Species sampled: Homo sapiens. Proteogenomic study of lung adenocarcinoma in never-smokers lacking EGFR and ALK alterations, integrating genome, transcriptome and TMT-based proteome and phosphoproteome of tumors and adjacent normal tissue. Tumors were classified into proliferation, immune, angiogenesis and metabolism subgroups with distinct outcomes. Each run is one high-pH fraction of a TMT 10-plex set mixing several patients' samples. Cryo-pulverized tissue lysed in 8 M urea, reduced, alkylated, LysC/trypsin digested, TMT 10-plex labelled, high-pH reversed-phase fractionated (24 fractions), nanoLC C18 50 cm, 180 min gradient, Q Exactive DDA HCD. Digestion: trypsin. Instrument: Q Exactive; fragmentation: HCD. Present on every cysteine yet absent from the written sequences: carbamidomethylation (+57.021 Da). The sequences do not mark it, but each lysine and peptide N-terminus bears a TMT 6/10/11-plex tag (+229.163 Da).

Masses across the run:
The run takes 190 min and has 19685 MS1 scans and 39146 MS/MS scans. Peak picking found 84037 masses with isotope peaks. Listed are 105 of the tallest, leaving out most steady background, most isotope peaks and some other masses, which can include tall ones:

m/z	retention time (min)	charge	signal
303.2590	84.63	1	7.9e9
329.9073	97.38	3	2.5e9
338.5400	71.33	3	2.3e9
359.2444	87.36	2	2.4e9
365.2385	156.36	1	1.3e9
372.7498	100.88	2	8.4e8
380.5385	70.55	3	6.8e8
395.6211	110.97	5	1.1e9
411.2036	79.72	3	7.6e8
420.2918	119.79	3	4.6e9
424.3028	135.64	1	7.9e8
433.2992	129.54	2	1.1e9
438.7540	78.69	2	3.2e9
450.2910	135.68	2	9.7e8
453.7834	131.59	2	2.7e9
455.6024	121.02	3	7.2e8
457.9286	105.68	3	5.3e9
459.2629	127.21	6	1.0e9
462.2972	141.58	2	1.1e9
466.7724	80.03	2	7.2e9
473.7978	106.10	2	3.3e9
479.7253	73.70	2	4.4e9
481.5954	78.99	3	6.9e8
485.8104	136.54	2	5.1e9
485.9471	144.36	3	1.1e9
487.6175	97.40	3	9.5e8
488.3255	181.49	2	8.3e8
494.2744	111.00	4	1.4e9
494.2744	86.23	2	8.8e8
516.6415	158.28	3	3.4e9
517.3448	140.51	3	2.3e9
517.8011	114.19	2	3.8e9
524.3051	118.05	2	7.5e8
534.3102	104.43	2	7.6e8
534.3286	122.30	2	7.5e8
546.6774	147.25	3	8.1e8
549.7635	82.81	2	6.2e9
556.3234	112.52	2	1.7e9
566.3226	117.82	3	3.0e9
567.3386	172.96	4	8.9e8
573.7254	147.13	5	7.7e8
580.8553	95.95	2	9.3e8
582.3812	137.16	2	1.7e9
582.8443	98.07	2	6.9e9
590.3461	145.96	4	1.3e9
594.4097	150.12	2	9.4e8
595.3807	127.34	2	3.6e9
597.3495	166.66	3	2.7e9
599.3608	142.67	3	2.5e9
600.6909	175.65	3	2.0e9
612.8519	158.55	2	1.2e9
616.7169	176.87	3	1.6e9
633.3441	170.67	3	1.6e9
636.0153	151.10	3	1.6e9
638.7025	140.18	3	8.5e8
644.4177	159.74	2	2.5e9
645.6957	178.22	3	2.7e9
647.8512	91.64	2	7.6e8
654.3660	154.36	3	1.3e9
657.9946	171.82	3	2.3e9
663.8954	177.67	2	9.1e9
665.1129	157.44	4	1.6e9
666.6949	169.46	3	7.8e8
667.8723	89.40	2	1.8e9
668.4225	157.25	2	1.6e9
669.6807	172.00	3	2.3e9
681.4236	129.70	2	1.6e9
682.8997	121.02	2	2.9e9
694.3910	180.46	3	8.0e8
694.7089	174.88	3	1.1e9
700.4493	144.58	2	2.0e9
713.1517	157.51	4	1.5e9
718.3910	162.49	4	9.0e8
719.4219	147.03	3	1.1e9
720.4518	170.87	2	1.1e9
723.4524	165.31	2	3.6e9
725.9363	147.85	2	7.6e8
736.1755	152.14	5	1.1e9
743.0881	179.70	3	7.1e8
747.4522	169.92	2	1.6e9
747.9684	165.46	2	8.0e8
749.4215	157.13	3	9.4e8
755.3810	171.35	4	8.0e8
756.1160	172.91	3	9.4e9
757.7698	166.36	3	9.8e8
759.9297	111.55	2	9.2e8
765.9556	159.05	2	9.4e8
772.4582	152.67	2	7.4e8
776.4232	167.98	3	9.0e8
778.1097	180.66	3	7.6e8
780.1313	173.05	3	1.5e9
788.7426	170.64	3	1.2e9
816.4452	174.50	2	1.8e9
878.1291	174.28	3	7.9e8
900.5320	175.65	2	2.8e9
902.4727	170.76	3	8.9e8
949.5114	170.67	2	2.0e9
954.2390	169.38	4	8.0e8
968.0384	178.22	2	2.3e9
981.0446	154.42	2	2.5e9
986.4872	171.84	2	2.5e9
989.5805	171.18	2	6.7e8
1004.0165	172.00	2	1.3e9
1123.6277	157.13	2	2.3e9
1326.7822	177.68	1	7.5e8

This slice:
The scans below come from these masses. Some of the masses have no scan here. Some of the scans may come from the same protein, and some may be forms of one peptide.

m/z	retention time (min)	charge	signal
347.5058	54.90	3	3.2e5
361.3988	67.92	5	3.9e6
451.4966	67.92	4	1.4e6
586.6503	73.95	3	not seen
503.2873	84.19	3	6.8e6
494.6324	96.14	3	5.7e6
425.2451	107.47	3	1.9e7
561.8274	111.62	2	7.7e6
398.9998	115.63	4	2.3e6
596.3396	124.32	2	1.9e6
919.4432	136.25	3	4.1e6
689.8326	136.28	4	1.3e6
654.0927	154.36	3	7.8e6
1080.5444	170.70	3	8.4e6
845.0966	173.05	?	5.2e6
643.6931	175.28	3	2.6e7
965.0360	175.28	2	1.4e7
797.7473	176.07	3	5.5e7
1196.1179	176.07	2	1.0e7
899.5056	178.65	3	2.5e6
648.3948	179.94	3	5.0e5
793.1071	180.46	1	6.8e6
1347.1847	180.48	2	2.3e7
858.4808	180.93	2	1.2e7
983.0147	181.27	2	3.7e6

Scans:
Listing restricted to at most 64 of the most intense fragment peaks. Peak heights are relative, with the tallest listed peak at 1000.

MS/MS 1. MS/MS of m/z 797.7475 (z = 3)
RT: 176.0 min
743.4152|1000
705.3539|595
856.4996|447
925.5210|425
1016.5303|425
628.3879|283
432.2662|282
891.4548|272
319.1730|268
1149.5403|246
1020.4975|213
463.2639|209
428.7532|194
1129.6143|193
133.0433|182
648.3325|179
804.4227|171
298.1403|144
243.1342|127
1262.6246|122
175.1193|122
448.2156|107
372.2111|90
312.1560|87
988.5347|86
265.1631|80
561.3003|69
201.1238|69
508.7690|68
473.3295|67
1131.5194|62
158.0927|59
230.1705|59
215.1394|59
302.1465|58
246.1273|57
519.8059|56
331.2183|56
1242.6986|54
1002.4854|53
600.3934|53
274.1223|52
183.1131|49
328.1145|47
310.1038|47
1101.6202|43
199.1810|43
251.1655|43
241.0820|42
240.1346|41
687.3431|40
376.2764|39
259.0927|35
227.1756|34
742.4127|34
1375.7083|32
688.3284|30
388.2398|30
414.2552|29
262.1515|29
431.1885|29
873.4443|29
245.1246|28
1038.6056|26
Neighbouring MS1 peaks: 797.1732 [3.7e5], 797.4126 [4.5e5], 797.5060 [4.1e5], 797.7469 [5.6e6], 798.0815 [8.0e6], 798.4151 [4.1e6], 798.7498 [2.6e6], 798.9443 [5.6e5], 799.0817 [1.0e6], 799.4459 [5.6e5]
Assignments:
175.1193 y1+
262.1515 y2+
319.1730 y3+
448.2156 y4+
561.3003 y5+
648.3325 y6+
705.3539 y7+
804.4227 y8+
891.4548 y9+
1020.4975 y10+
1149.5403 y11+
1262.6246 y12+
1375.7083 y13+
331.2183 b1+
432.2662 b2+
628.3879 b4+
743.4152 b5+
856.4996 b6+
1016.5303 b7+
1129.6143 b8+
1242.6986 b9+
158.0927 y1-NH3+
245.1246 y2-NH3+
302.1465 y3-NH3+
431.1885 y4-NH3+
687.3431 y7-H2O+
688.3284 y7-NH3+
873.4443 y9-H2O+
1002.4854 y10-H2O+
1131.5194 y11-H2O+
414.2552 b2-H2O+
600.3934 a4+
988.5347 a7+
1101.6202 a8+
183.1131 internal SL-H2O
199.1810 internal LL-CO
201.1238 internal SL
215.1394 internal LE-CO
227.1756 internal LL
241.0820 internal EE-H2O
243.1342 internal LE
246.1273 internal LC-CO
259.0927 internal EE
274.1223 internal LC
312.1560 internal PVD
133.0433 Imm-C(cam)
230.1705 whole tag
Peptide call: TTPVDLCLLEESVGSLEGSR
How sure: firm, 99%

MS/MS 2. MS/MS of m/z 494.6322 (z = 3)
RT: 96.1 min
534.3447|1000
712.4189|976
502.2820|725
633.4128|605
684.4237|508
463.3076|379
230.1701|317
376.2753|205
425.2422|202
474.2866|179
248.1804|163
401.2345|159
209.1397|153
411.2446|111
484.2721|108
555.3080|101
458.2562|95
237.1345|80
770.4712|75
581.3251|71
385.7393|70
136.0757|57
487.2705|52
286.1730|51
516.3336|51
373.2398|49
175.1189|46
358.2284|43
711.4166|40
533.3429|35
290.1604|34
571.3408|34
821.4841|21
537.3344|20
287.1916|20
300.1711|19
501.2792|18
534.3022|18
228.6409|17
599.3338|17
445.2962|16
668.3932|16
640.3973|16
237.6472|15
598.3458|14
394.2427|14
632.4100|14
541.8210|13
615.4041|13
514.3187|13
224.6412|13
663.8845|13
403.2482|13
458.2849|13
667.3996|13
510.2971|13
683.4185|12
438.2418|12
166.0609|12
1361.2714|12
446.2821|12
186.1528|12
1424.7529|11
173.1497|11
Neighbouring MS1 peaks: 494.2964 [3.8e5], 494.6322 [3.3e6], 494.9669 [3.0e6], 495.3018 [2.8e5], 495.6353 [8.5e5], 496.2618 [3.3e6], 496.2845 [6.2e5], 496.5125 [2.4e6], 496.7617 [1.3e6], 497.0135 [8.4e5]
Assignments:
376.2753 y1+
463.3076 y2+
534.3447 y3+
633.4128 y4+
770.4712 y5+
385.7393 y5++
287.1916 b1+
401.2345 b2+
502.2820 b3+
599.3338 b4+
712.4189 b5+
425.2422 b6++
510.2971 b8++
445.2962 y2-H2O+
446.2821 y2-NH3+
516.3336 y3-H2O+
615.4041 y4-H2O+
484.2721 b3-H2O+
581.3251 b4-H2O+
373.2398 a2+
474.2866 a3+
571.3408 a4+
684.4237 a5+
209.1397 internal HV-CO
237.1345 internal HV
230.1701 whole tag
Peptide call: GNTPLHVASK
How sure: firm, 99%

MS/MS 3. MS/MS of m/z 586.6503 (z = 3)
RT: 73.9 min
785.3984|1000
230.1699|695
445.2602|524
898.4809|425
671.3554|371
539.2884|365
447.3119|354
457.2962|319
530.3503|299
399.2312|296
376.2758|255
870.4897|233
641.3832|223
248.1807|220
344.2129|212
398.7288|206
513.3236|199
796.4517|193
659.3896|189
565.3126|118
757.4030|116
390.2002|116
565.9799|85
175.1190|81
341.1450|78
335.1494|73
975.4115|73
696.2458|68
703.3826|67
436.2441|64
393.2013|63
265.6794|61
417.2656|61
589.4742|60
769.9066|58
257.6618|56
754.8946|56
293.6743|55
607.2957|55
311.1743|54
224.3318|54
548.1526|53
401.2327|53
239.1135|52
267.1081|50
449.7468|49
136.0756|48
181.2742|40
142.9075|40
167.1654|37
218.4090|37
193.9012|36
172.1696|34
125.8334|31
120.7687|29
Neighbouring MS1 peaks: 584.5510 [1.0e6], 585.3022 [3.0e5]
Assignments:
376.2758 y1+
447.3119 y2+
344.2129 b1+
445.2602 b2+
671.3554 b4+
785.3984 b5+
898.4809 b6+
530.3503 y3-CH4SO+
659.3896 y4-CH4SO+
796.4517 y5-CH4SO+
417.2656 a2+
757.4030 a5+
870.4897 a6+
565.3126 precursor-CH4SO+++
341.1450 internal PEN
230.1699 whole tag
Peptide call: NTPENLHEM(ox)AK
How sure: good, 90%

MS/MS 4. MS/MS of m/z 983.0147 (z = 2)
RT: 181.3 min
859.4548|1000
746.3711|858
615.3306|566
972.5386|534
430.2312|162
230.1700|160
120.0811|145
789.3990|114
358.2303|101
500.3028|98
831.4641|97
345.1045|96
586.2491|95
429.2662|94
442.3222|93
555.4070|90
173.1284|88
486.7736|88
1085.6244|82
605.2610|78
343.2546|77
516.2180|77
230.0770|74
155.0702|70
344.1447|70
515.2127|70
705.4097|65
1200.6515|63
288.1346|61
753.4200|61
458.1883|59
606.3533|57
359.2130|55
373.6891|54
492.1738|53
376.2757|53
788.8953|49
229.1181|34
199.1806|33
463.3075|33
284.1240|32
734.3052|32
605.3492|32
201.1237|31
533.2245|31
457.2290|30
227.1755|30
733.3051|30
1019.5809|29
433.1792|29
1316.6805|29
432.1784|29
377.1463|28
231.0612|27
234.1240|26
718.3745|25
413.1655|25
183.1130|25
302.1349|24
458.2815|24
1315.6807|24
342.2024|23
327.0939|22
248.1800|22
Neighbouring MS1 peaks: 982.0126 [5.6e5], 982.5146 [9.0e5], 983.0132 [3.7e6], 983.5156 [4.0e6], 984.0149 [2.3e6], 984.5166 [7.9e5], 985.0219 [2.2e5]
Assignments:
358.2303 b1+
429.2662 b2+
500.3028 b3+
615.3306 b4+
746.3711 b5+
859.4548 b6+
972.5386 b7+
1085.6244 b8+
1200.6515 b9+
1315.6807 b10+
718.3745 a5+
831.4641 a6+
173.1284 internal SI-CO
183.1130 internal SI-H2O
199.1806 internal IL-CO
201.1237 internal SI
227.1755 internal IL
229.1181 internal LD
230.0770 internal DN
231.0612 internal DD
342.2024 internal LLD
344.1447 internal LDD
345.1045 internal DDN
377.1463 internal DNF
457.2290 internal LLDD
458.1883 internal LDDN
492.1738 internal DDNF
120.0811 Imm-F
230.1700 whole tag
1316.6805 b10+ iso1
Peptide call: QAADMILLDDNFASIV
How sure: firm, 99%

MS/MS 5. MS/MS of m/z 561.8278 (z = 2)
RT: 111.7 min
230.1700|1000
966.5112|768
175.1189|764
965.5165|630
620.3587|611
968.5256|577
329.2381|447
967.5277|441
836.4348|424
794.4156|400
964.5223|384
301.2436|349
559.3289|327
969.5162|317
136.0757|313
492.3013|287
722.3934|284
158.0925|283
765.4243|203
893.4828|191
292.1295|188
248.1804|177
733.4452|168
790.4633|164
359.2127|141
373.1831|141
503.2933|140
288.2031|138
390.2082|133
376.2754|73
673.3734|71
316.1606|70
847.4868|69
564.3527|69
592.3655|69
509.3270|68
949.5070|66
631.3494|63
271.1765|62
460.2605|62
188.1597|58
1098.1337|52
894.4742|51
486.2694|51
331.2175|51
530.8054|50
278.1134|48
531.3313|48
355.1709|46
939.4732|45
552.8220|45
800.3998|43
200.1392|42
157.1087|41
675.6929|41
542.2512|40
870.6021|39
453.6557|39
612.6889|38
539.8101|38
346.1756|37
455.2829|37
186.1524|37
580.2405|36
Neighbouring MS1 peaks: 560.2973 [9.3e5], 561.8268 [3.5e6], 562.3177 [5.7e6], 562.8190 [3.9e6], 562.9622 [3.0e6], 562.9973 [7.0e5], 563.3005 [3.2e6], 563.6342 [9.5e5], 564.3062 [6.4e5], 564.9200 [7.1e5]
Assignments:
175.1189 y1+
390.2082 y4+
503.2933 y5+
631.3494 y6+
794.4156 y7+
329.2381 b1+
492.3013 b2+
620.3587 b3+
733.4452 b4+
790.4633 b5+
847.4868 b6+
157.1087 y1-H2O+
158.0925 y1-NH3+
316.1606 y3-NH3+
373.1831 y4-NH3+
486.2694 y5-NH3+
301.2436 a1+
592.3655 a3+
552.8220 precursor-H2O++
136.0757 Imm-Y
230.1700 whole tag
Peptide call: VYQLGGTR
How sure: firm, 99%

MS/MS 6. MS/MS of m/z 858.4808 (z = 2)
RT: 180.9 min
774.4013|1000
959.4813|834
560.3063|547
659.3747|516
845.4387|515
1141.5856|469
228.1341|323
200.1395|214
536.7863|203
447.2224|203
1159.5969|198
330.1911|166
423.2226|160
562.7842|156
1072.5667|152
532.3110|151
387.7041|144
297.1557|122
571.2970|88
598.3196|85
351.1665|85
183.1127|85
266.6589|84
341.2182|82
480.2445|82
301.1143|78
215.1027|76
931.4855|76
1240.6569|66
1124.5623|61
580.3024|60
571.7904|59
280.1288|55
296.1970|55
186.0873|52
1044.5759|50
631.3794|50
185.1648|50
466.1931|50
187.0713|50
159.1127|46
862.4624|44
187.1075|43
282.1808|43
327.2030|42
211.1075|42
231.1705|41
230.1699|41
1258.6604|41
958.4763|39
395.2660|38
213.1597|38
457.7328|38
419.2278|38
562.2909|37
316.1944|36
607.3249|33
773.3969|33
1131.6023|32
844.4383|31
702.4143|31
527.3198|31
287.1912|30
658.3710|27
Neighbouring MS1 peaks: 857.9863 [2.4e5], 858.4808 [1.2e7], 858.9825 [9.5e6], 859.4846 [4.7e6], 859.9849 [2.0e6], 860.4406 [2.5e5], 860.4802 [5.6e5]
Assignments: nothing assigned
Peptide call: no peptide assigned

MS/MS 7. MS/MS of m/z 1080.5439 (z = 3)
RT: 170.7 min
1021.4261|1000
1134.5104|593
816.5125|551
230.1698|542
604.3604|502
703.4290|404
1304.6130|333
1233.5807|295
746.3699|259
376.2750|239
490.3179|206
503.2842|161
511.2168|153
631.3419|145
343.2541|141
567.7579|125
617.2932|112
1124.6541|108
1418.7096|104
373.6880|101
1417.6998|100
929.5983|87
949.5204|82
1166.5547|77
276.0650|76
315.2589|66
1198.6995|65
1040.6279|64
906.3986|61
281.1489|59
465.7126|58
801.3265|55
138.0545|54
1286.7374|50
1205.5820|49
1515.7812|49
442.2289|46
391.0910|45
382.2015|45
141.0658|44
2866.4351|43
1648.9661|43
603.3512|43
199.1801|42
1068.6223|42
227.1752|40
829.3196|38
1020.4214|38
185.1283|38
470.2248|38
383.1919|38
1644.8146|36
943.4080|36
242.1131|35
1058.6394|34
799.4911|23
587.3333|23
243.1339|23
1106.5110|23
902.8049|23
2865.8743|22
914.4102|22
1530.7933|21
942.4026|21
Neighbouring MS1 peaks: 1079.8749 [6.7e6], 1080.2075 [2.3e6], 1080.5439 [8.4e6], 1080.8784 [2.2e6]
Assignments:
376.2750 y1+
490.3179 y2+
604.3604 y3+
703.4290 y4+
816.5125 y5+
929.5983 y6+
1058.6394 y7+
343.2541 b1+
503.2842 b2+
631.3419 b3+
746.3699 b4+
906.3986 b5+
1021.4261 b6+
1134.5104 b7+
1233.5807 b8+
1304.6130 b9+
1417.6998 b10+
1530.7933 b11+
587.3333 y3-NH3+
799.4911 y5-NH3+
1040.6279 y7-H2O+
1198.6995 y9-CH4SO+
1515.7812 y12-CH4SO+
1644.8146 y13-CH4SO+
315.2589 a1+
1106.5110 a7+
1205.5820 a8+
185.1283 internal AL
199.1801 internal LL-CO
227.1752 internal LL
243.1339 internal LE
276.0650 internal DC
391.0910 internal DCD
230.1698 whole tag
1418.7096 b10+ iso1
Peptide call: ICQDCDLVALLEDDSGM(ox)ELLVNNK with an M+1 precursor
How sure: firm, 99%

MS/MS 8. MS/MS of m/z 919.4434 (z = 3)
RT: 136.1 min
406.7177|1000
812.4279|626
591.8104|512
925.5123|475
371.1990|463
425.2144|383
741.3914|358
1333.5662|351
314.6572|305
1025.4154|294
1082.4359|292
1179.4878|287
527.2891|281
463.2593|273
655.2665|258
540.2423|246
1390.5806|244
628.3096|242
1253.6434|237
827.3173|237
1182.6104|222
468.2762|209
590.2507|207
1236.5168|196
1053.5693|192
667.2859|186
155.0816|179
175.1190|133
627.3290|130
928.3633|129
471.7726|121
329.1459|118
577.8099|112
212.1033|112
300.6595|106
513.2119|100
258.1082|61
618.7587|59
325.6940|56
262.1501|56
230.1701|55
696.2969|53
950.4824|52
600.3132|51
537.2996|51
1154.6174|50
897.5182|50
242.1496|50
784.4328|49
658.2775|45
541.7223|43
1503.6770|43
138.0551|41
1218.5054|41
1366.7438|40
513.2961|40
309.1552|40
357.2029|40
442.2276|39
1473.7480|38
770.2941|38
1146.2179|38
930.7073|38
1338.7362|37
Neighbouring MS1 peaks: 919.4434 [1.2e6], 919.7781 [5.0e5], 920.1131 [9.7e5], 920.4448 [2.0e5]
Assignments:
175.1190 y1+
262.1501 y2+
425.2144 y3+
540.2423 y4+
655.2665 y5+
770.2941 y6+
827.3173 y7+
928.3633 y8+
1025.4154 y9+
513.2119 y9++
1082.4359 y10+
541.7223 y10++
1179.4878 y11+
590.2507 y11++
1236.5168 y12+
618.7587 y12++
1333.5662 y13+
667.2859 y13++
1390.5806 y14+
1503.6770 y15+
468.2762 b2+
628.3096 b3+
314.6572 b3++
741.3914 b4+
371.1990 b4++
812.4279 b5+
406.7177 b5++
925.5123 b6+
463.2593 b6++
1053.5693 b7+
527.2891 b7++
1182.6104 b8+
591.8104 b8++
1253.6434 b9+
627.3290 b9++
1366.7438 b10+
1218.5054 y12-H2O+
658.2775 y13-H2O++
600.3132 a3+
784.4328 a5+
897.5182 a6+
1154.6174 a8+
1338.7362 a10+
155.0816 internal GP
212.1033 internal GPG
242.1496 internal LQ
258.1082 internal QE
309.1552 internal GPGP
329.1459 internal QEA
442.2276 internal ALQE
230.1701 whole tag
Peptide call: THCLALQEALGPGPGPTGDDDYSR
How sure: firm, 99%

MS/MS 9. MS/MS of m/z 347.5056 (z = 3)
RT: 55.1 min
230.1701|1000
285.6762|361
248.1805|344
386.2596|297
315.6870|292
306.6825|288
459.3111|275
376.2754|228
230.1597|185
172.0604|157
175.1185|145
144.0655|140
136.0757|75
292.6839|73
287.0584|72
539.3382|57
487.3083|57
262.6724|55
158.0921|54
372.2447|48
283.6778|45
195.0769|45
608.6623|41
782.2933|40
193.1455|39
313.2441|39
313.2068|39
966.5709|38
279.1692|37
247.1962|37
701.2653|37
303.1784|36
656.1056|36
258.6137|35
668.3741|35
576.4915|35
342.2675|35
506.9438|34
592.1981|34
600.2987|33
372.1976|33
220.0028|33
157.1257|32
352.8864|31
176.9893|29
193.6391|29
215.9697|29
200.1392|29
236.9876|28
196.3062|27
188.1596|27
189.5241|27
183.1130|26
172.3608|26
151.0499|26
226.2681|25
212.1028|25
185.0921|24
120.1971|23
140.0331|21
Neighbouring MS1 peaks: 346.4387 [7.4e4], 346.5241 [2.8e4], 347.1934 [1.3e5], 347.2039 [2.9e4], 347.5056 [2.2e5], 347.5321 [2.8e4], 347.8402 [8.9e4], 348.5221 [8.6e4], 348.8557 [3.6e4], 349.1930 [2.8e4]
Assignments: nothing assigned
Peptide call: no reliable match

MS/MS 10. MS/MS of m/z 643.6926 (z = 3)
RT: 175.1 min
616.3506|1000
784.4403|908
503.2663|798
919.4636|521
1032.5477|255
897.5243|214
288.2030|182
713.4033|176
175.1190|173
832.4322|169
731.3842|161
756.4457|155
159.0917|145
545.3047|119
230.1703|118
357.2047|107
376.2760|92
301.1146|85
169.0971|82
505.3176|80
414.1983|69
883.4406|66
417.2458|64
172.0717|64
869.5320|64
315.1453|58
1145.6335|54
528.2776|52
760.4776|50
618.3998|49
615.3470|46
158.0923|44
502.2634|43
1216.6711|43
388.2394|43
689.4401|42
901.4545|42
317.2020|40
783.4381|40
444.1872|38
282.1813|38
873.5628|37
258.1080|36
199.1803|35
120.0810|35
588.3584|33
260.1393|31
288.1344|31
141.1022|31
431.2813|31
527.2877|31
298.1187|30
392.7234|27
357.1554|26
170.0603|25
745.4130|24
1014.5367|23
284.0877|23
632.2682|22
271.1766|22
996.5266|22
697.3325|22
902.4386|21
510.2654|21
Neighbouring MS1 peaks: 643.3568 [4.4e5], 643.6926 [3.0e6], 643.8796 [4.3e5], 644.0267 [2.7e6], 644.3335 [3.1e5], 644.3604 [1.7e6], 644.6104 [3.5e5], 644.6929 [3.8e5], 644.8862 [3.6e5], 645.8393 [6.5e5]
Assignments:
175.1190 y1+
288.2030 y2+
417.2458 y3+
545.3047 y4+
731.3842 y5+
832.4322 y6+
919.4636 y7+
1032.5477 y8+
1145.6335 y9+
1216.6711 y10+
317.2020 b1+
388.2394 b2+
503.2663 b3+
616.3506 b4+
713.4033 b5+
784.4403 b6+
897.5243 b7+
158.0923 y1-NH3+
271.1766 y2-NH3+
528.2776 y4-NH3+
901.4545 y7-H2O+
902.4386 y7-NH3+
1014.5367 y8-H2O+
588.3584 a4+
756.4457 a6+
869.5320 a7+
141.1022 internal PA-CO
169.0971 internal PA
258.1080 internal QE
260.1393 internal TW-CO
282.1813 internal LPA
288.1344 internal TW
315.1453 internal WQ
444.1872 internal WQE
159.0917 Imm-W
230.1703 whole tag
Peptide call: SADLPAIISTWQELR
How sure: firm, 99%

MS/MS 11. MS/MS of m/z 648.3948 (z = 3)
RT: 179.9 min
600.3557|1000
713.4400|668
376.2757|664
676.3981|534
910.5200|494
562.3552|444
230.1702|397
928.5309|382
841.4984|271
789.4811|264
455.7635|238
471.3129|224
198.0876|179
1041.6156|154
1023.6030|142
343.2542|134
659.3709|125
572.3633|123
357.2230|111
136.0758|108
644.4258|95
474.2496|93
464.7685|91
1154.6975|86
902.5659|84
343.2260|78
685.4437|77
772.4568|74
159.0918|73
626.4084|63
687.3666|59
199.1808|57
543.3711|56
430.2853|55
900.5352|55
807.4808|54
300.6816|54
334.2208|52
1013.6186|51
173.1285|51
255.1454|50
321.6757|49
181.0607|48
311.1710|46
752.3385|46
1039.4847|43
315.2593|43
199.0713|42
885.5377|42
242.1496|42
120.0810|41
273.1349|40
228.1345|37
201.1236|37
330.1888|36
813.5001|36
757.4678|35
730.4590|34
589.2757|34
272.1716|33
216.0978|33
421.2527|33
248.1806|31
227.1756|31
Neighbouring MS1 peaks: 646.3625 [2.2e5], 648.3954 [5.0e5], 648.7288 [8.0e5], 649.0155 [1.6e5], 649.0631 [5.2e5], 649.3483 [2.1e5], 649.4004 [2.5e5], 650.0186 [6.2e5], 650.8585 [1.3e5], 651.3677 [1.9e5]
Assignments:
376.2757 y1+
562.3552 y2+
676.3981 y3+
789.4811 y4+
902.5659 y5+
343.2542 b1+
471.3129 b2+
600.3557 b3+
713.4400 b4+
841.4984 b5+
928.5309 b6+
1041.6156 b7+
1154.6975 b8+
659.3709 y3-NH3+
330.1888 y3-NH3++
772.4568 y4-NH3+
885.5377 y5-NH3+
910.5200 b6-H2O+
1023.6030 b7-H2O+
315.2593 a1+
572.3633 a3+
685.4437 a4+
813.5001 a5+
900.5352 a6+
1013.6186 a7+
173.1285 internal SL-CO
198.0876 internal QS-H2O
199.1808 internal LL-CO
201.1236 internal SL
216.0978 internal QS
227.1756 internal LL
228.1345 internal IN
242.1496 internal IQ
159.0918 Imm-W
230.1702 whole tag
Peptide call: LQEIQSLLINWK
How sure: firm, 99%

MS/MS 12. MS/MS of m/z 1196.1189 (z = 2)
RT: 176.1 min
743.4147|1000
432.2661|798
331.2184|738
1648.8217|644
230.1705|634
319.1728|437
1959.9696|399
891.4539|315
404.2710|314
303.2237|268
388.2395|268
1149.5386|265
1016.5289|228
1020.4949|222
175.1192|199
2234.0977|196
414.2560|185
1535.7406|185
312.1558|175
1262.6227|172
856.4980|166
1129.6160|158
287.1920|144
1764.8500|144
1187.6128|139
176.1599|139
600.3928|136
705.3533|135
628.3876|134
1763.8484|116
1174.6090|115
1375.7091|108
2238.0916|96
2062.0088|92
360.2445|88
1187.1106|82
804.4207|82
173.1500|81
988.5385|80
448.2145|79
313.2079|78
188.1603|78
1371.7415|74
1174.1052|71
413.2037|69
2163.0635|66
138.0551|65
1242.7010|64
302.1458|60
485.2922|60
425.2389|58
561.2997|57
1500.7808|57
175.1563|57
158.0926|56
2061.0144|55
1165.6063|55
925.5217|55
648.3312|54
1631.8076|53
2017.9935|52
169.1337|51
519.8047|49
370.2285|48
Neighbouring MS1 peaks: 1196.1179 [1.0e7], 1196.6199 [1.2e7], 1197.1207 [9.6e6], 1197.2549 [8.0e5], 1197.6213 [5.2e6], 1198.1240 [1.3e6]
Same neutral mass as scan 1, in a different charge state and at about the same time. The peaks in common include that scan's y6+, y7+, y8+, y9+, y10+, y11+, y12+ and y13+.
Assignments:
175.1192 y1+
319.1728 y3+
448.2145 y4+
561.2997 y5+
648.3312 y6+
705.3533 y7+
804.4207 y8+
891.4539 y9+
1020.4949 y10+
1149.5386 y11+
1262.6227 y12+
1375.7091 y13+
1535.7406 y14+
1648.8217 y15+
1763.8484 y16+
1959.9696 y18+
2061.0144 y19+
331.2184 b1+
432.2661 b2+
628.3876 b4+
743.4147 b5+
856.4980 b6+
1016.5289 b7+
1129.6160 b8+
1242.7010 b9+
1371.7415 b10+
1500.7808 b11+
158.0926 y1-NH3+
302.1458 y3-NH3+
1631.8076 y15-NH3+
414.2560 b2-H2O+
303.2237 a1+
404.2710 a2+
600.3928 a4+
988.5385 a7+
1187.1106 precursor-H2O++
1187.6128 precursor-NH3++
312.1558 internal PVD
413.2037 internal TPVD
425.2389 internal PVDL
230.1705 whole tag
1764.8500 y16+ iso1
2062.0088 y19+ iso1
Peptide call: TTPVDLCLLEESVGSLEGSR
How sure: firm, 99%

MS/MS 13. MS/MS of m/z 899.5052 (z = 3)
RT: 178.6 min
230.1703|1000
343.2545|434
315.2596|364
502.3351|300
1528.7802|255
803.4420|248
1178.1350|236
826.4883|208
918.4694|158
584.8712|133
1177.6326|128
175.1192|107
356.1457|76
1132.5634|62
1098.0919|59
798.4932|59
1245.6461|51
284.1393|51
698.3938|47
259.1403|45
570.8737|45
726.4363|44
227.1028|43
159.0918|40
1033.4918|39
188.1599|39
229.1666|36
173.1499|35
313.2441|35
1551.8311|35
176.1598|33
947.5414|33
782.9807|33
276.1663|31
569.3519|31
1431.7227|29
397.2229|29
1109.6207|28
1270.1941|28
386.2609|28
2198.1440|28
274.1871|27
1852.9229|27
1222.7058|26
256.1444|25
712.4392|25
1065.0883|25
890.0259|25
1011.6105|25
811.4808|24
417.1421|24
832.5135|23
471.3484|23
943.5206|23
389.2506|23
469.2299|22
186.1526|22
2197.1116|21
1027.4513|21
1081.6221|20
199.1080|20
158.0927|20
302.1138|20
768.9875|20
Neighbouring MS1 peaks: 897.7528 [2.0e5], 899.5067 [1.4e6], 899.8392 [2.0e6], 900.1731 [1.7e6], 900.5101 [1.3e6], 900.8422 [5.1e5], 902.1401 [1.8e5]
Assignments:
175.1192 y1+
276.1663 y2+
389.2506 y3+
502.3351 y4+
803.4420 y6+
918.4694 y7+
1033.4918 y8+
1132.5634 y9+
1245.6461 y10+
1431.7227 y11+
1528.7802 y12+
943.5206 y13++
1177.6326 y17++
343.2545 b1+
569.3519 b3+
698.3938 b4+
811.4808 b5+
584.8712 b6++
726.4363 b8++
782.9807 b9++
832.5135 b10++
890.0259 b11++
947.5414 b12++
1098.0919 b14++
158.0927 y1-NH3+
259.1403 y2-NH3+
315.2596 a1+
199.1080 internal PE-CO
227.1028 internal PE
256.1444 internal PW-CO
284.1393 internal PW
302.1138 internal DW
356.1457 internal PEE
397.2229 internal PWL
417.1421 internal DDW
469.2299 internal PEEL
471.3484 internal LK
826.4883 internal PEELK
159.0918 Imm-W
230.1703 whole tag
1178.1350 y17++ iso1
Peptide call: IPEELKPWLVDDWDLITR
How sure: firm, 99%

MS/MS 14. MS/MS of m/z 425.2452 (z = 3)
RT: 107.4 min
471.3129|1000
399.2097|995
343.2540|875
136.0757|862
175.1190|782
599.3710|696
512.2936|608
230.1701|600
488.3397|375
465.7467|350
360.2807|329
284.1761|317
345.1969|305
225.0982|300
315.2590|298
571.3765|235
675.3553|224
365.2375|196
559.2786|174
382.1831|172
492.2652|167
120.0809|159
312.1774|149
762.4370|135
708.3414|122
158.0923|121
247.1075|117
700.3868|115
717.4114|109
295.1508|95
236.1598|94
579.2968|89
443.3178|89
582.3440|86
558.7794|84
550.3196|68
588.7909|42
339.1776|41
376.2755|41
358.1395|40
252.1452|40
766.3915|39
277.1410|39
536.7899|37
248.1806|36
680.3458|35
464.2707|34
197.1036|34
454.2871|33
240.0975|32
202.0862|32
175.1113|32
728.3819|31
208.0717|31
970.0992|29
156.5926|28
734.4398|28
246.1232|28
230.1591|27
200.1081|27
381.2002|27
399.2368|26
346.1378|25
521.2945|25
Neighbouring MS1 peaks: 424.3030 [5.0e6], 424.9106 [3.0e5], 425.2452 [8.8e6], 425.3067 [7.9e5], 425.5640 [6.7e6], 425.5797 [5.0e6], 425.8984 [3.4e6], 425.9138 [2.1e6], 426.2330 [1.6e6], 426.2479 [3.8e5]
Assignments:
175.1190 y1+
312.1774 y2+
156.5926 y2++
399.2097 y3+
200.1081 y3++
512.2936 y4+
675.3553 y5+
343.2540 b1+
471.3129 b2+
599.3710 b3+
762.4370 b4+
158.0923 y1-NH3+
295.1508 y2-NH3+
381.2002 y3-H2O+
382.1831 y3-NH3+
454.2871 b2-NH3+
582.3440 b3-NH3+
315.2590 a1+
443.3178 a2+
571.3765 a3+
734.4398 a4+
197.1036 internal SH-CO
225.0982 internal SH
136.0757 Imm-Y
230.1701 whole tag
Peptide call: IQQYISHR
How sure: firm, 99%

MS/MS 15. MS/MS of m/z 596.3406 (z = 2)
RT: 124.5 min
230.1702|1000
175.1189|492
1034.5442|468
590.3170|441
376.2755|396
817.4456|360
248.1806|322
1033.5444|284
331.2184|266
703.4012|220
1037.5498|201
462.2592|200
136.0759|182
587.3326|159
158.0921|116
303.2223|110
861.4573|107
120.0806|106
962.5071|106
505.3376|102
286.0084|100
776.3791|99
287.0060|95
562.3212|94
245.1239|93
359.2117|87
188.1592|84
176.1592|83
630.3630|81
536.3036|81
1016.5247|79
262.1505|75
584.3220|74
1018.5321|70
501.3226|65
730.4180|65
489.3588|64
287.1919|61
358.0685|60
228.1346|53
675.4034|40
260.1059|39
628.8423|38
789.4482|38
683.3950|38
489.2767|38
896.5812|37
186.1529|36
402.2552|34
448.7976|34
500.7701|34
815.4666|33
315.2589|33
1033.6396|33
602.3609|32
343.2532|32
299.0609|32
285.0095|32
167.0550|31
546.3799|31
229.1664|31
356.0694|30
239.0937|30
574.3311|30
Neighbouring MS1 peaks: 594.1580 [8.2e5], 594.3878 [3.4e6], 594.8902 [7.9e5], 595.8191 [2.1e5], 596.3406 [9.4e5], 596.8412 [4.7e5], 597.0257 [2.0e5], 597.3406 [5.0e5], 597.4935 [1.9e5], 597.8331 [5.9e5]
Assignments:
175.1189 y1+
262.1505 y2+
489.2767 y4+
602.3609 y5+
730.4180 y6+
861.4573 y7+
331.2184 b1+
462.2592 b2+
590.3170 b3+
703.4012 b4+
817.4456 b5+
158.0921 y1-NH3+
245.1239 y2-NH3+
303.2223 a1+
562.3212 a3+
675.4034 a4+
789.4482 a5+
587.3326 precursor-H2O++
230.1702 whole tag
Peptide call: TMQLNLSR
How sure: firm, 99%

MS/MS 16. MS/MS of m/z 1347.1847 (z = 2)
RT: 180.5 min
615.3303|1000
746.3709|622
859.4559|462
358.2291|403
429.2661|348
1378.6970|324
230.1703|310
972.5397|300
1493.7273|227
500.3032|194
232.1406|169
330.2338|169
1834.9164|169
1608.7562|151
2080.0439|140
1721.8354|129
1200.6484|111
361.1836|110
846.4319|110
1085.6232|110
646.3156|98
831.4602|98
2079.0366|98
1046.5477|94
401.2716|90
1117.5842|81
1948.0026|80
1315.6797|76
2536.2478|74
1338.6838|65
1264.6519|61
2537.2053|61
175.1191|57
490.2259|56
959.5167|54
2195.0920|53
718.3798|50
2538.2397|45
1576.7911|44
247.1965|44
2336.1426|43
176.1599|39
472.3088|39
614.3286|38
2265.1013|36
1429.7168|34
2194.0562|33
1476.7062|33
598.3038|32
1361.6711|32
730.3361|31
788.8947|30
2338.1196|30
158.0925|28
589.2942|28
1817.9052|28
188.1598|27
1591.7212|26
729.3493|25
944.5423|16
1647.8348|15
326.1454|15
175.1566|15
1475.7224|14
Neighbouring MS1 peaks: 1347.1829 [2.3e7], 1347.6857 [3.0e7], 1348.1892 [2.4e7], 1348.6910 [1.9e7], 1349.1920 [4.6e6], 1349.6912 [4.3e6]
Against scan 4, the neutral mass is about 728.34 Da heavier. The peaks in common include that scan's b3+, b4+, b5+, b6+, b7+, b8+, b9+ and b10+.
Assignments:
175.1191 y1+
232.1406 y2+
361.1836 y3+
490.2259 y4+
589.2942 y5+
646.3156 y6+
846.4319 y8+
959.5167 y9+
1046.5477 y10+
1117.5842 y11+
1264.6519 y12+
1378.6970 y13+
1493.7273 y14+
1608.7562 y15+
1721.8354 y16+
1834.9164 y17+
1948.0026 y18+
2079.0366 y19+
2194.0562 y20+
2265.1013 y21+
2336.1426 y22+
358.2291 b1+
429.2661 b2+
500.3032 b3+
615.3303 b4+
746.3709 b5+
859.4559 b6+
972.5397 b7+
1085.6232 b8+
1200.6484 b9+
1315.6797 b10+
1429.7168 b11+
1576.7911 b12+
1647.8348 b13+
158.0925 y1-NH3+
730.3361 y7-NH3+
1361.6711 y13-NH3+
1475.7224 y14-H2O+
1476.7062 y14-NH3+
1591.7212 y15-NH3+
1817.9052 y17-NH3+
598.3038 b4-NH3+
729.3493 b5-NH3+
330.2338 a1+
401.2716 a2+
472.3088 a3+
718.3798 a5+
831.4602 a6+
944.5423 a7+
1338.6838 precursor-NH3++
230.1703 whole tag
2080.0439 y19+ iso1
Peptide call: QAADMILLDDNFASIVTGVEEGR
How sure: firm, 99%

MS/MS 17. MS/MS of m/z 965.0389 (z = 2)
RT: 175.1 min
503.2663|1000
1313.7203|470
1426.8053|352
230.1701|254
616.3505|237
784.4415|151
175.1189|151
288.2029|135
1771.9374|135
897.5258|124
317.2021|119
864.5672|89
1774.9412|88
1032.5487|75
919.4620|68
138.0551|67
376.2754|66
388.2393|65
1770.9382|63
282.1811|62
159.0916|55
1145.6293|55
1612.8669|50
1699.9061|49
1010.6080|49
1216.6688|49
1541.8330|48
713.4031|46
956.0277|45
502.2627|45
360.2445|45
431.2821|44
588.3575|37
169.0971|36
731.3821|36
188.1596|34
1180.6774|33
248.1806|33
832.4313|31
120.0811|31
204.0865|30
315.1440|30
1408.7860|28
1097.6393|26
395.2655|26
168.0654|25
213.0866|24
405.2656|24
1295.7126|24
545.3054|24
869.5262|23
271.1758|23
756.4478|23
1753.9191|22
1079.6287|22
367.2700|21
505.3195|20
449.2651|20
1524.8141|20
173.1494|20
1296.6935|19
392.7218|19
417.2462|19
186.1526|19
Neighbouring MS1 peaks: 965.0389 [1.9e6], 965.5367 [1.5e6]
Same neutral mass as scan 10, in a different charge state and at about the same time. Recurring here: that scan's y3+, y4+, y5+, y6+, y7+, y8+, y9+ and y10+.
Assignments:
175.1189 y1+
288.2029 y2+
417.2462 y3+
545.3054 y4+
731.3821 y5+
832.4313 y6+
919.4620 y7+
1032.5487 y8+
1145.6293 y9+
1216.6688 y10+
1313.7203 y11+
1426.8053 y12+
1541.8330 y13+
1612.8669 y14+
317.2021 b1+
388.2393 b2+
503.2663 b3+
616.3505 b4+
713.4031 b5+
784.4415 b6+
897.5258 b7+
1010.6080 b8+
1097.6393 b9+
271.1758 y2-NH3+
1295.7126 y11-H2O+
1296.6935 y11-NH3+
1408.7860 y12-H2O+
1524.8141 y13-NH3+
1079.6287 b9-H2O+
1180.6774 b10-H2O+
360.2445 a2+
588.3575 a4+
756.4478 a6+
869.5262 a7+
956.0277 precursor-H2O++
169.0971 internal PA
282.1811 internal LPA
315.1440 internal WQ
395.2655 internal LPAI
159.0916 Imm-W
230.1701 whole tag
Peptide call: SADLPAIISTWQELR
How sure: firm, 99%

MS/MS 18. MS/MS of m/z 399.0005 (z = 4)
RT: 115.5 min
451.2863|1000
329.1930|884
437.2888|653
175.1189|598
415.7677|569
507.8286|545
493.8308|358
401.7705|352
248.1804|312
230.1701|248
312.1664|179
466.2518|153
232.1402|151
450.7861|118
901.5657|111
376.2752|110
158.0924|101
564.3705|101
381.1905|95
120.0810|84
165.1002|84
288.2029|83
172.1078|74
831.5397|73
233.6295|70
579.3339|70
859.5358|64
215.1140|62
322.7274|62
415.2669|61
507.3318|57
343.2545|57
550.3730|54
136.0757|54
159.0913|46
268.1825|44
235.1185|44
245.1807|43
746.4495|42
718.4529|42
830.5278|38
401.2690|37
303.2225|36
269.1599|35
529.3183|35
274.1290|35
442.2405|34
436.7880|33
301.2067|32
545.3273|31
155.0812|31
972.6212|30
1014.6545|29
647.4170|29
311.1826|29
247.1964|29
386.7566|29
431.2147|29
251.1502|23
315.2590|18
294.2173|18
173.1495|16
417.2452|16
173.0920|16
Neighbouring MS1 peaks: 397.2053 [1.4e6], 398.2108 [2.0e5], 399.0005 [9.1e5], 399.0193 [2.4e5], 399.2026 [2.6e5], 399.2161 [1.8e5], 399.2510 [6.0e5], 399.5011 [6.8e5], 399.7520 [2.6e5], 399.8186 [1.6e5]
Assignments:
175.1189 y1+
232.1402 y2+
329.1930 y3+
165.1002 y3++
466.2518 y4+
233.6295 y4++
579.3339 y5+
294.2173 b1++
322.7274 b2++
830.5278 b3+
415.7677 b3++
901.5657 b4+
451.2863 b4++
1014.6545 b5+
507.8286 b5++
564.3705 b6++
158.0924 y1-NH3+
215.1140 y2-NH3+
311.1826 y3-H2O+
312.1664 y3-NH3+
155.0812 internal PG
235.1185 internal HP
251.1502 internal LH
159.0913 Imm-W
230.1701 whole tag
Peptide call: KGWALLHPGR
How sure: firm, 99%

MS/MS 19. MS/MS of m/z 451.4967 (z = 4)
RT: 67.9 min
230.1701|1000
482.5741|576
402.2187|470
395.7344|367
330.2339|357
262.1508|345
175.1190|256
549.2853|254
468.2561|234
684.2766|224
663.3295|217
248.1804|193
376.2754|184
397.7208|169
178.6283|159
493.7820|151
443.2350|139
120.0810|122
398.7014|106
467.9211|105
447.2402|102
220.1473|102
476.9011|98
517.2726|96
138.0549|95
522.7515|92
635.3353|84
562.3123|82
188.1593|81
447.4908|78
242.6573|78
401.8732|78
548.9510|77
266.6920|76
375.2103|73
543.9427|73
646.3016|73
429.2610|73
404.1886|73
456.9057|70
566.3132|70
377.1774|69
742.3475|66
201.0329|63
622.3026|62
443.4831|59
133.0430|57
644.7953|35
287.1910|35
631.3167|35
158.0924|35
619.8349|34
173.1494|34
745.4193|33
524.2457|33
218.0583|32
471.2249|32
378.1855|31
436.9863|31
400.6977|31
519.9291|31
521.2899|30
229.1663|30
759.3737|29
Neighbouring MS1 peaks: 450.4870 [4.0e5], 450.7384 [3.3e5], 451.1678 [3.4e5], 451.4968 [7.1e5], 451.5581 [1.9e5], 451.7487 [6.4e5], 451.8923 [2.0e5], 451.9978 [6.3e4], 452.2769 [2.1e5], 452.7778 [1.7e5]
Assignments:
376.2754 y1+
266.6920 y2++
467.9211 y9+++
287.1910 b1+
402.2187 b2+
549.2853 b3+
663.3295 b4+
400.6977 b5++
429.2610 y5-NH3++
493.7820 y6-NH3++
562.3123 y7-NH3++
646.3016 b4-NH3+
521.2899 a3+
635.3353 a4+
447.2402 precursor-NH3++++
120.0810 Imm-F
230.1701 whole tag
447.4908 precursor-NH3++++ iso1
Peptide call: GDFNHERGERK
How sure: firm, 99%

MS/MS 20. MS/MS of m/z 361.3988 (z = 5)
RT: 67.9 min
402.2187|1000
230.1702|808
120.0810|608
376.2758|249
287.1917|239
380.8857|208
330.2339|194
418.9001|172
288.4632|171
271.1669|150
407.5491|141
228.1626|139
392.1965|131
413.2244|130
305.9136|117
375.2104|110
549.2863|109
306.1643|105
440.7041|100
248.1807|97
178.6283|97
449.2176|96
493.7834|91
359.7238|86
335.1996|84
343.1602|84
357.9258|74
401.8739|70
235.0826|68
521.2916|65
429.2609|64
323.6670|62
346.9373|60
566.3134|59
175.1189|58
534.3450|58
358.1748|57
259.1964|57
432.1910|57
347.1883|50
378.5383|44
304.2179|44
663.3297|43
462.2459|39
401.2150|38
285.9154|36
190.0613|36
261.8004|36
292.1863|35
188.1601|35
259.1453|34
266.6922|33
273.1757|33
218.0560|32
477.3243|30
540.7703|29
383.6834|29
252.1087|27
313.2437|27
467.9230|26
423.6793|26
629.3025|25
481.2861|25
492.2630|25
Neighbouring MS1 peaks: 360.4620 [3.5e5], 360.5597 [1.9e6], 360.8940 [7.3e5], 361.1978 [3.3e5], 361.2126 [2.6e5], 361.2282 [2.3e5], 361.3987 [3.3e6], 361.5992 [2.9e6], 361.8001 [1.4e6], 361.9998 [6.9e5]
Same neutral mass as scan 19, in a different charge state and at about the same time. Shared peaks include scan 19's b1+, b2+, b3+, b4+, y1+, y2++ and y9+++.
Assignments:
376.2758 y1+
266.6922 y2++
359.7238 y4++
292.1863 y5+++
335.1996 y6+++
380.8857 y7+++
418.9001 y8+++
467.9230 y9+++
287.1917 b1+
402.2187 b2+
549.2863 b3+
663.3297 b4+
429.2609 y5-NH3++
493.7834 y6-NH3++
259.1964 a1+
521.2916 a3+
252.1087 internal NH
120.0810 Imm-F
230.1702 whole tag
Peptide call: GDFNHERGERK
How sure: firm, 99%

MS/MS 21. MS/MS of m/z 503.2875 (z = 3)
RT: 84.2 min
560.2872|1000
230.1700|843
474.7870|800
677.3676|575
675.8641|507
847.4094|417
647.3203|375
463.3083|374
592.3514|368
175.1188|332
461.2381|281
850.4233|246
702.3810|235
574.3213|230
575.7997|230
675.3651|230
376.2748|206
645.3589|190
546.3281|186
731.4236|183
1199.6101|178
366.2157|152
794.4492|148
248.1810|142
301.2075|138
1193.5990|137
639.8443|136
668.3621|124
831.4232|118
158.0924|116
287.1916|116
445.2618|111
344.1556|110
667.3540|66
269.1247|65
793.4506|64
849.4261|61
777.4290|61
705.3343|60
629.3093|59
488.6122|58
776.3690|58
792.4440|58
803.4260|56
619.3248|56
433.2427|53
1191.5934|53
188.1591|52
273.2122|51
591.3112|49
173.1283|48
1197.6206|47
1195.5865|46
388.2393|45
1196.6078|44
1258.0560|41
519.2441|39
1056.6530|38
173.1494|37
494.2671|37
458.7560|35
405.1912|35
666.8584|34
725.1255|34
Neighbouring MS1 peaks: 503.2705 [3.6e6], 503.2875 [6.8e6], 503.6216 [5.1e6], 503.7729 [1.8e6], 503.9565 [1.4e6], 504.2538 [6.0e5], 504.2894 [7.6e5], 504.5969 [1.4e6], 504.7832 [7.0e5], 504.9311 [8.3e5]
Assignments:
376.2748 y1+
463.3083 y2+
592.3514 y3+
474.7870 y6++
287.1916 b1+
388.2393 b2+
445.2618 b3+
560.2872 b4+
647.3203 b5+
458.7560 b7++
731.4236 y4-NH3+
366.2157 y4-NH3++
629.3093 b5-H2O+
619.3248 a5+
230.1700 whole tag
Peptide call: GTGDSLRESK
How sure: firm, 99%

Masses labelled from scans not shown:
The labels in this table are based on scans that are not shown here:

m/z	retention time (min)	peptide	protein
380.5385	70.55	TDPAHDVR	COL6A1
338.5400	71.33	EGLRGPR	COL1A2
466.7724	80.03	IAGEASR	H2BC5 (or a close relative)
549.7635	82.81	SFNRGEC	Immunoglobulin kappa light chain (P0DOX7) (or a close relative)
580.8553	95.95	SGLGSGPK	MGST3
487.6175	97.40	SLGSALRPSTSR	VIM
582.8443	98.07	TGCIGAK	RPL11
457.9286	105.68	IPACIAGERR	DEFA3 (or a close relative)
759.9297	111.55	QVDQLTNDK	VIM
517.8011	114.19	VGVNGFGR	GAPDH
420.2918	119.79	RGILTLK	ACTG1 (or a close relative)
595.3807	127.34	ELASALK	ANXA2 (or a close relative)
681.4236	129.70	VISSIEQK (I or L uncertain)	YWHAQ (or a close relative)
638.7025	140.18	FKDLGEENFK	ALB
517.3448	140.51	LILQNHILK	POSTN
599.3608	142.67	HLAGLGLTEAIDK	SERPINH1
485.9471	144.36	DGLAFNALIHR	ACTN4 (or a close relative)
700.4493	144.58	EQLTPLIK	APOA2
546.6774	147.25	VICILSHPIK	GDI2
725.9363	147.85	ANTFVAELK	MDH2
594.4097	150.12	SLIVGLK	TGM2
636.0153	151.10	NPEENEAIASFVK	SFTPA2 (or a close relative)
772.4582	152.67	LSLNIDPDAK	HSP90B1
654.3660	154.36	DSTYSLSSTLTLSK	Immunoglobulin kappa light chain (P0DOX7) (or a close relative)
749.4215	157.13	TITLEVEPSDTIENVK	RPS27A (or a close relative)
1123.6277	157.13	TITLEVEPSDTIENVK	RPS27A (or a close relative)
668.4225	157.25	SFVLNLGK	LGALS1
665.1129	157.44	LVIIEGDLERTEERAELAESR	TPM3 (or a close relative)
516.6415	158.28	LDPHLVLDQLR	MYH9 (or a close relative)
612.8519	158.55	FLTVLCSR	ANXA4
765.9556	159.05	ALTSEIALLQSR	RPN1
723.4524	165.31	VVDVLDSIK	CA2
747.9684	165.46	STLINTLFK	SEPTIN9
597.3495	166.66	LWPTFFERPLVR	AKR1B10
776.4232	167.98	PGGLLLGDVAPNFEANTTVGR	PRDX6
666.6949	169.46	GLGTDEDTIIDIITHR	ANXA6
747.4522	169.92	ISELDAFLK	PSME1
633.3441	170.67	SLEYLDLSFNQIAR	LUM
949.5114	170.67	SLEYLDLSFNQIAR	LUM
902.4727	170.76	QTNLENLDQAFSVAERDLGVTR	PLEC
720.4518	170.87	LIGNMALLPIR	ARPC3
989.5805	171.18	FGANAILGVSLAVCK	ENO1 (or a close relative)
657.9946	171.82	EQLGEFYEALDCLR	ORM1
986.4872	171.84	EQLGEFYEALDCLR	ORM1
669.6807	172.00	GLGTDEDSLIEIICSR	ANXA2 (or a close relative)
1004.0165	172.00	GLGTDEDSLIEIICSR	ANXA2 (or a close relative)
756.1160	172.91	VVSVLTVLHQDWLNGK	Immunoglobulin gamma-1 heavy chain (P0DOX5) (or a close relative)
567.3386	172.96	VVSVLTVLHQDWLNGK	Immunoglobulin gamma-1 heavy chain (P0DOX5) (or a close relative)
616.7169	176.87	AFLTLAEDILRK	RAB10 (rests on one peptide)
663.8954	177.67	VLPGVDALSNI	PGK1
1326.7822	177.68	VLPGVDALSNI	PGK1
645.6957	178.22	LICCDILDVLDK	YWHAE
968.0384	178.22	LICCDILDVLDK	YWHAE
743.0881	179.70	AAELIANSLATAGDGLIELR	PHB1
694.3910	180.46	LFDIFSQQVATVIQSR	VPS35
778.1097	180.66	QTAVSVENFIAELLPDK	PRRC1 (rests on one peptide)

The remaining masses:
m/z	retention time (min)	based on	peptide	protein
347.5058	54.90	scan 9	not assigned	-
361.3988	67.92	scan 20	GDFNHERGERK	ATP1B1
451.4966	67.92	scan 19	GDFNHERGERK	ATP1B1
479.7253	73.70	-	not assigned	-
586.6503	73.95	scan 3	NTPENLHEM(ox)AK	LACTB2
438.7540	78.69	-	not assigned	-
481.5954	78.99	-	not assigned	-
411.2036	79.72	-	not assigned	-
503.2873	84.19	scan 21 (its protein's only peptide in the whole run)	GTGDSLRESK	SRSF11 (rests on one peptide)
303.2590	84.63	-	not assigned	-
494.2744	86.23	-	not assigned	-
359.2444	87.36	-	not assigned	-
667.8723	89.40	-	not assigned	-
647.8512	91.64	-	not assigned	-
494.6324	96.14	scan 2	GNTPLHVASK	GIT2
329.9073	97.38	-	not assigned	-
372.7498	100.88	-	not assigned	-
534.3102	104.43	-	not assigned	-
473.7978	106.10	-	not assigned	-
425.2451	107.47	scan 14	IQQYISHR	LACTB2
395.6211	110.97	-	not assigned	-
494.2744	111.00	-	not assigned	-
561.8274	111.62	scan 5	VYQLGGTR	RTF1
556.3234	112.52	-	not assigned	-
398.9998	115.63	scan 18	KGWALLHPGR	PLOD3
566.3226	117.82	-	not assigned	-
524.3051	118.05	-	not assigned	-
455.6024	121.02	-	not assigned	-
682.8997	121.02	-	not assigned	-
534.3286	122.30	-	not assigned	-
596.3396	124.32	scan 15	TMQLNLSR	UBR4
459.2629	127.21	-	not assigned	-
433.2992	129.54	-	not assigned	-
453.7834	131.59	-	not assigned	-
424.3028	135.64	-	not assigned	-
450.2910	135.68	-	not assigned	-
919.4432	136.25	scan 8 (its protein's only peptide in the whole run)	THCLALQEALGPGPGPTGDDDYSR	PNKD (rests on one peptide)
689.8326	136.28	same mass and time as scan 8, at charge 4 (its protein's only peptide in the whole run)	THCLALQEALGPGPGPTGDDDYSR	PNKD (rests on one peptide)
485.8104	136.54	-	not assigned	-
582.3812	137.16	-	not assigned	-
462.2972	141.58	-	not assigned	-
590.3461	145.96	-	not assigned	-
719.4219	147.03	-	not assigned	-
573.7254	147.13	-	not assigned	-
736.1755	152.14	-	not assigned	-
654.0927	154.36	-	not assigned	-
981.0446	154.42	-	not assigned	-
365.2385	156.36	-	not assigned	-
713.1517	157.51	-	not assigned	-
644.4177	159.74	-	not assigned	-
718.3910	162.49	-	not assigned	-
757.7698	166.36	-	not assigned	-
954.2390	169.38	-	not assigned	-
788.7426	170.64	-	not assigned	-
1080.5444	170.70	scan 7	ICQDCDLVALLEDDSGM(ox)ELLVNNK with an M+1 precursor	UBR4
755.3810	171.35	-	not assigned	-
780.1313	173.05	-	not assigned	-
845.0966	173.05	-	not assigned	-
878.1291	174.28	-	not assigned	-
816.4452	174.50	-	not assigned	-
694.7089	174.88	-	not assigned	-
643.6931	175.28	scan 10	SADLPAIISTWQELR	SARS2
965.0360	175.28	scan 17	SADLPAIISTWQELR	SARS2
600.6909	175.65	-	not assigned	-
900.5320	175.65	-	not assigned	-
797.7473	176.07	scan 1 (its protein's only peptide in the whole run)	TTPVDLCLLEESVGSLEGSR	PARP4 (rests on one peptide)
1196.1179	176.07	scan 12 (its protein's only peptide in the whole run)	TTPVDLCLLEESVGSLEGSR	PARP4 (rests on one peptide)
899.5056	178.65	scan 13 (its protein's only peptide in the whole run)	IPEELKPWLVDDWDLITR	MORF4L1 (rests on one peptide)
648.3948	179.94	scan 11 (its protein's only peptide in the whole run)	LQEIQSLLINWK	PLEKHG3 (rests on one peptide)
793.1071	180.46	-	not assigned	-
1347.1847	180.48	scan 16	QAADMILLDDNFASIVTGVEEGR	ATP1A1 (or a close relative)
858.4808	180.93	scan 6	not assigned	-
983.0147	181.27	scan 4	QAADMILLDDNFASIV	ATP1A1 (or a close relative)
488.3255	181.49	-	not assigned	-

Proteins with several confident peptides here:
- Scans 3 and 14: 2 peptides of Endoribonuclease LACTB2 (LACTB2, Q53H82). These scans cover residues 210-217 and 248-258 of its 288 residues.
- Scans 4 and 16: 2 peptides of Sodium/potassium-transporting ATPase subunit alpha-1 (ATP1A1, P05023). These scans cover residues 744-766 of its 1023 residues. Each could also come from a close relative.
- Scans 7 and 15: 2 peptides of E3 ubiquitin-protein ligase UBR4 (UBR4, Q5T4S7). These scans cover residues 2374-2381 and 4390-4413 of its 5183 residues.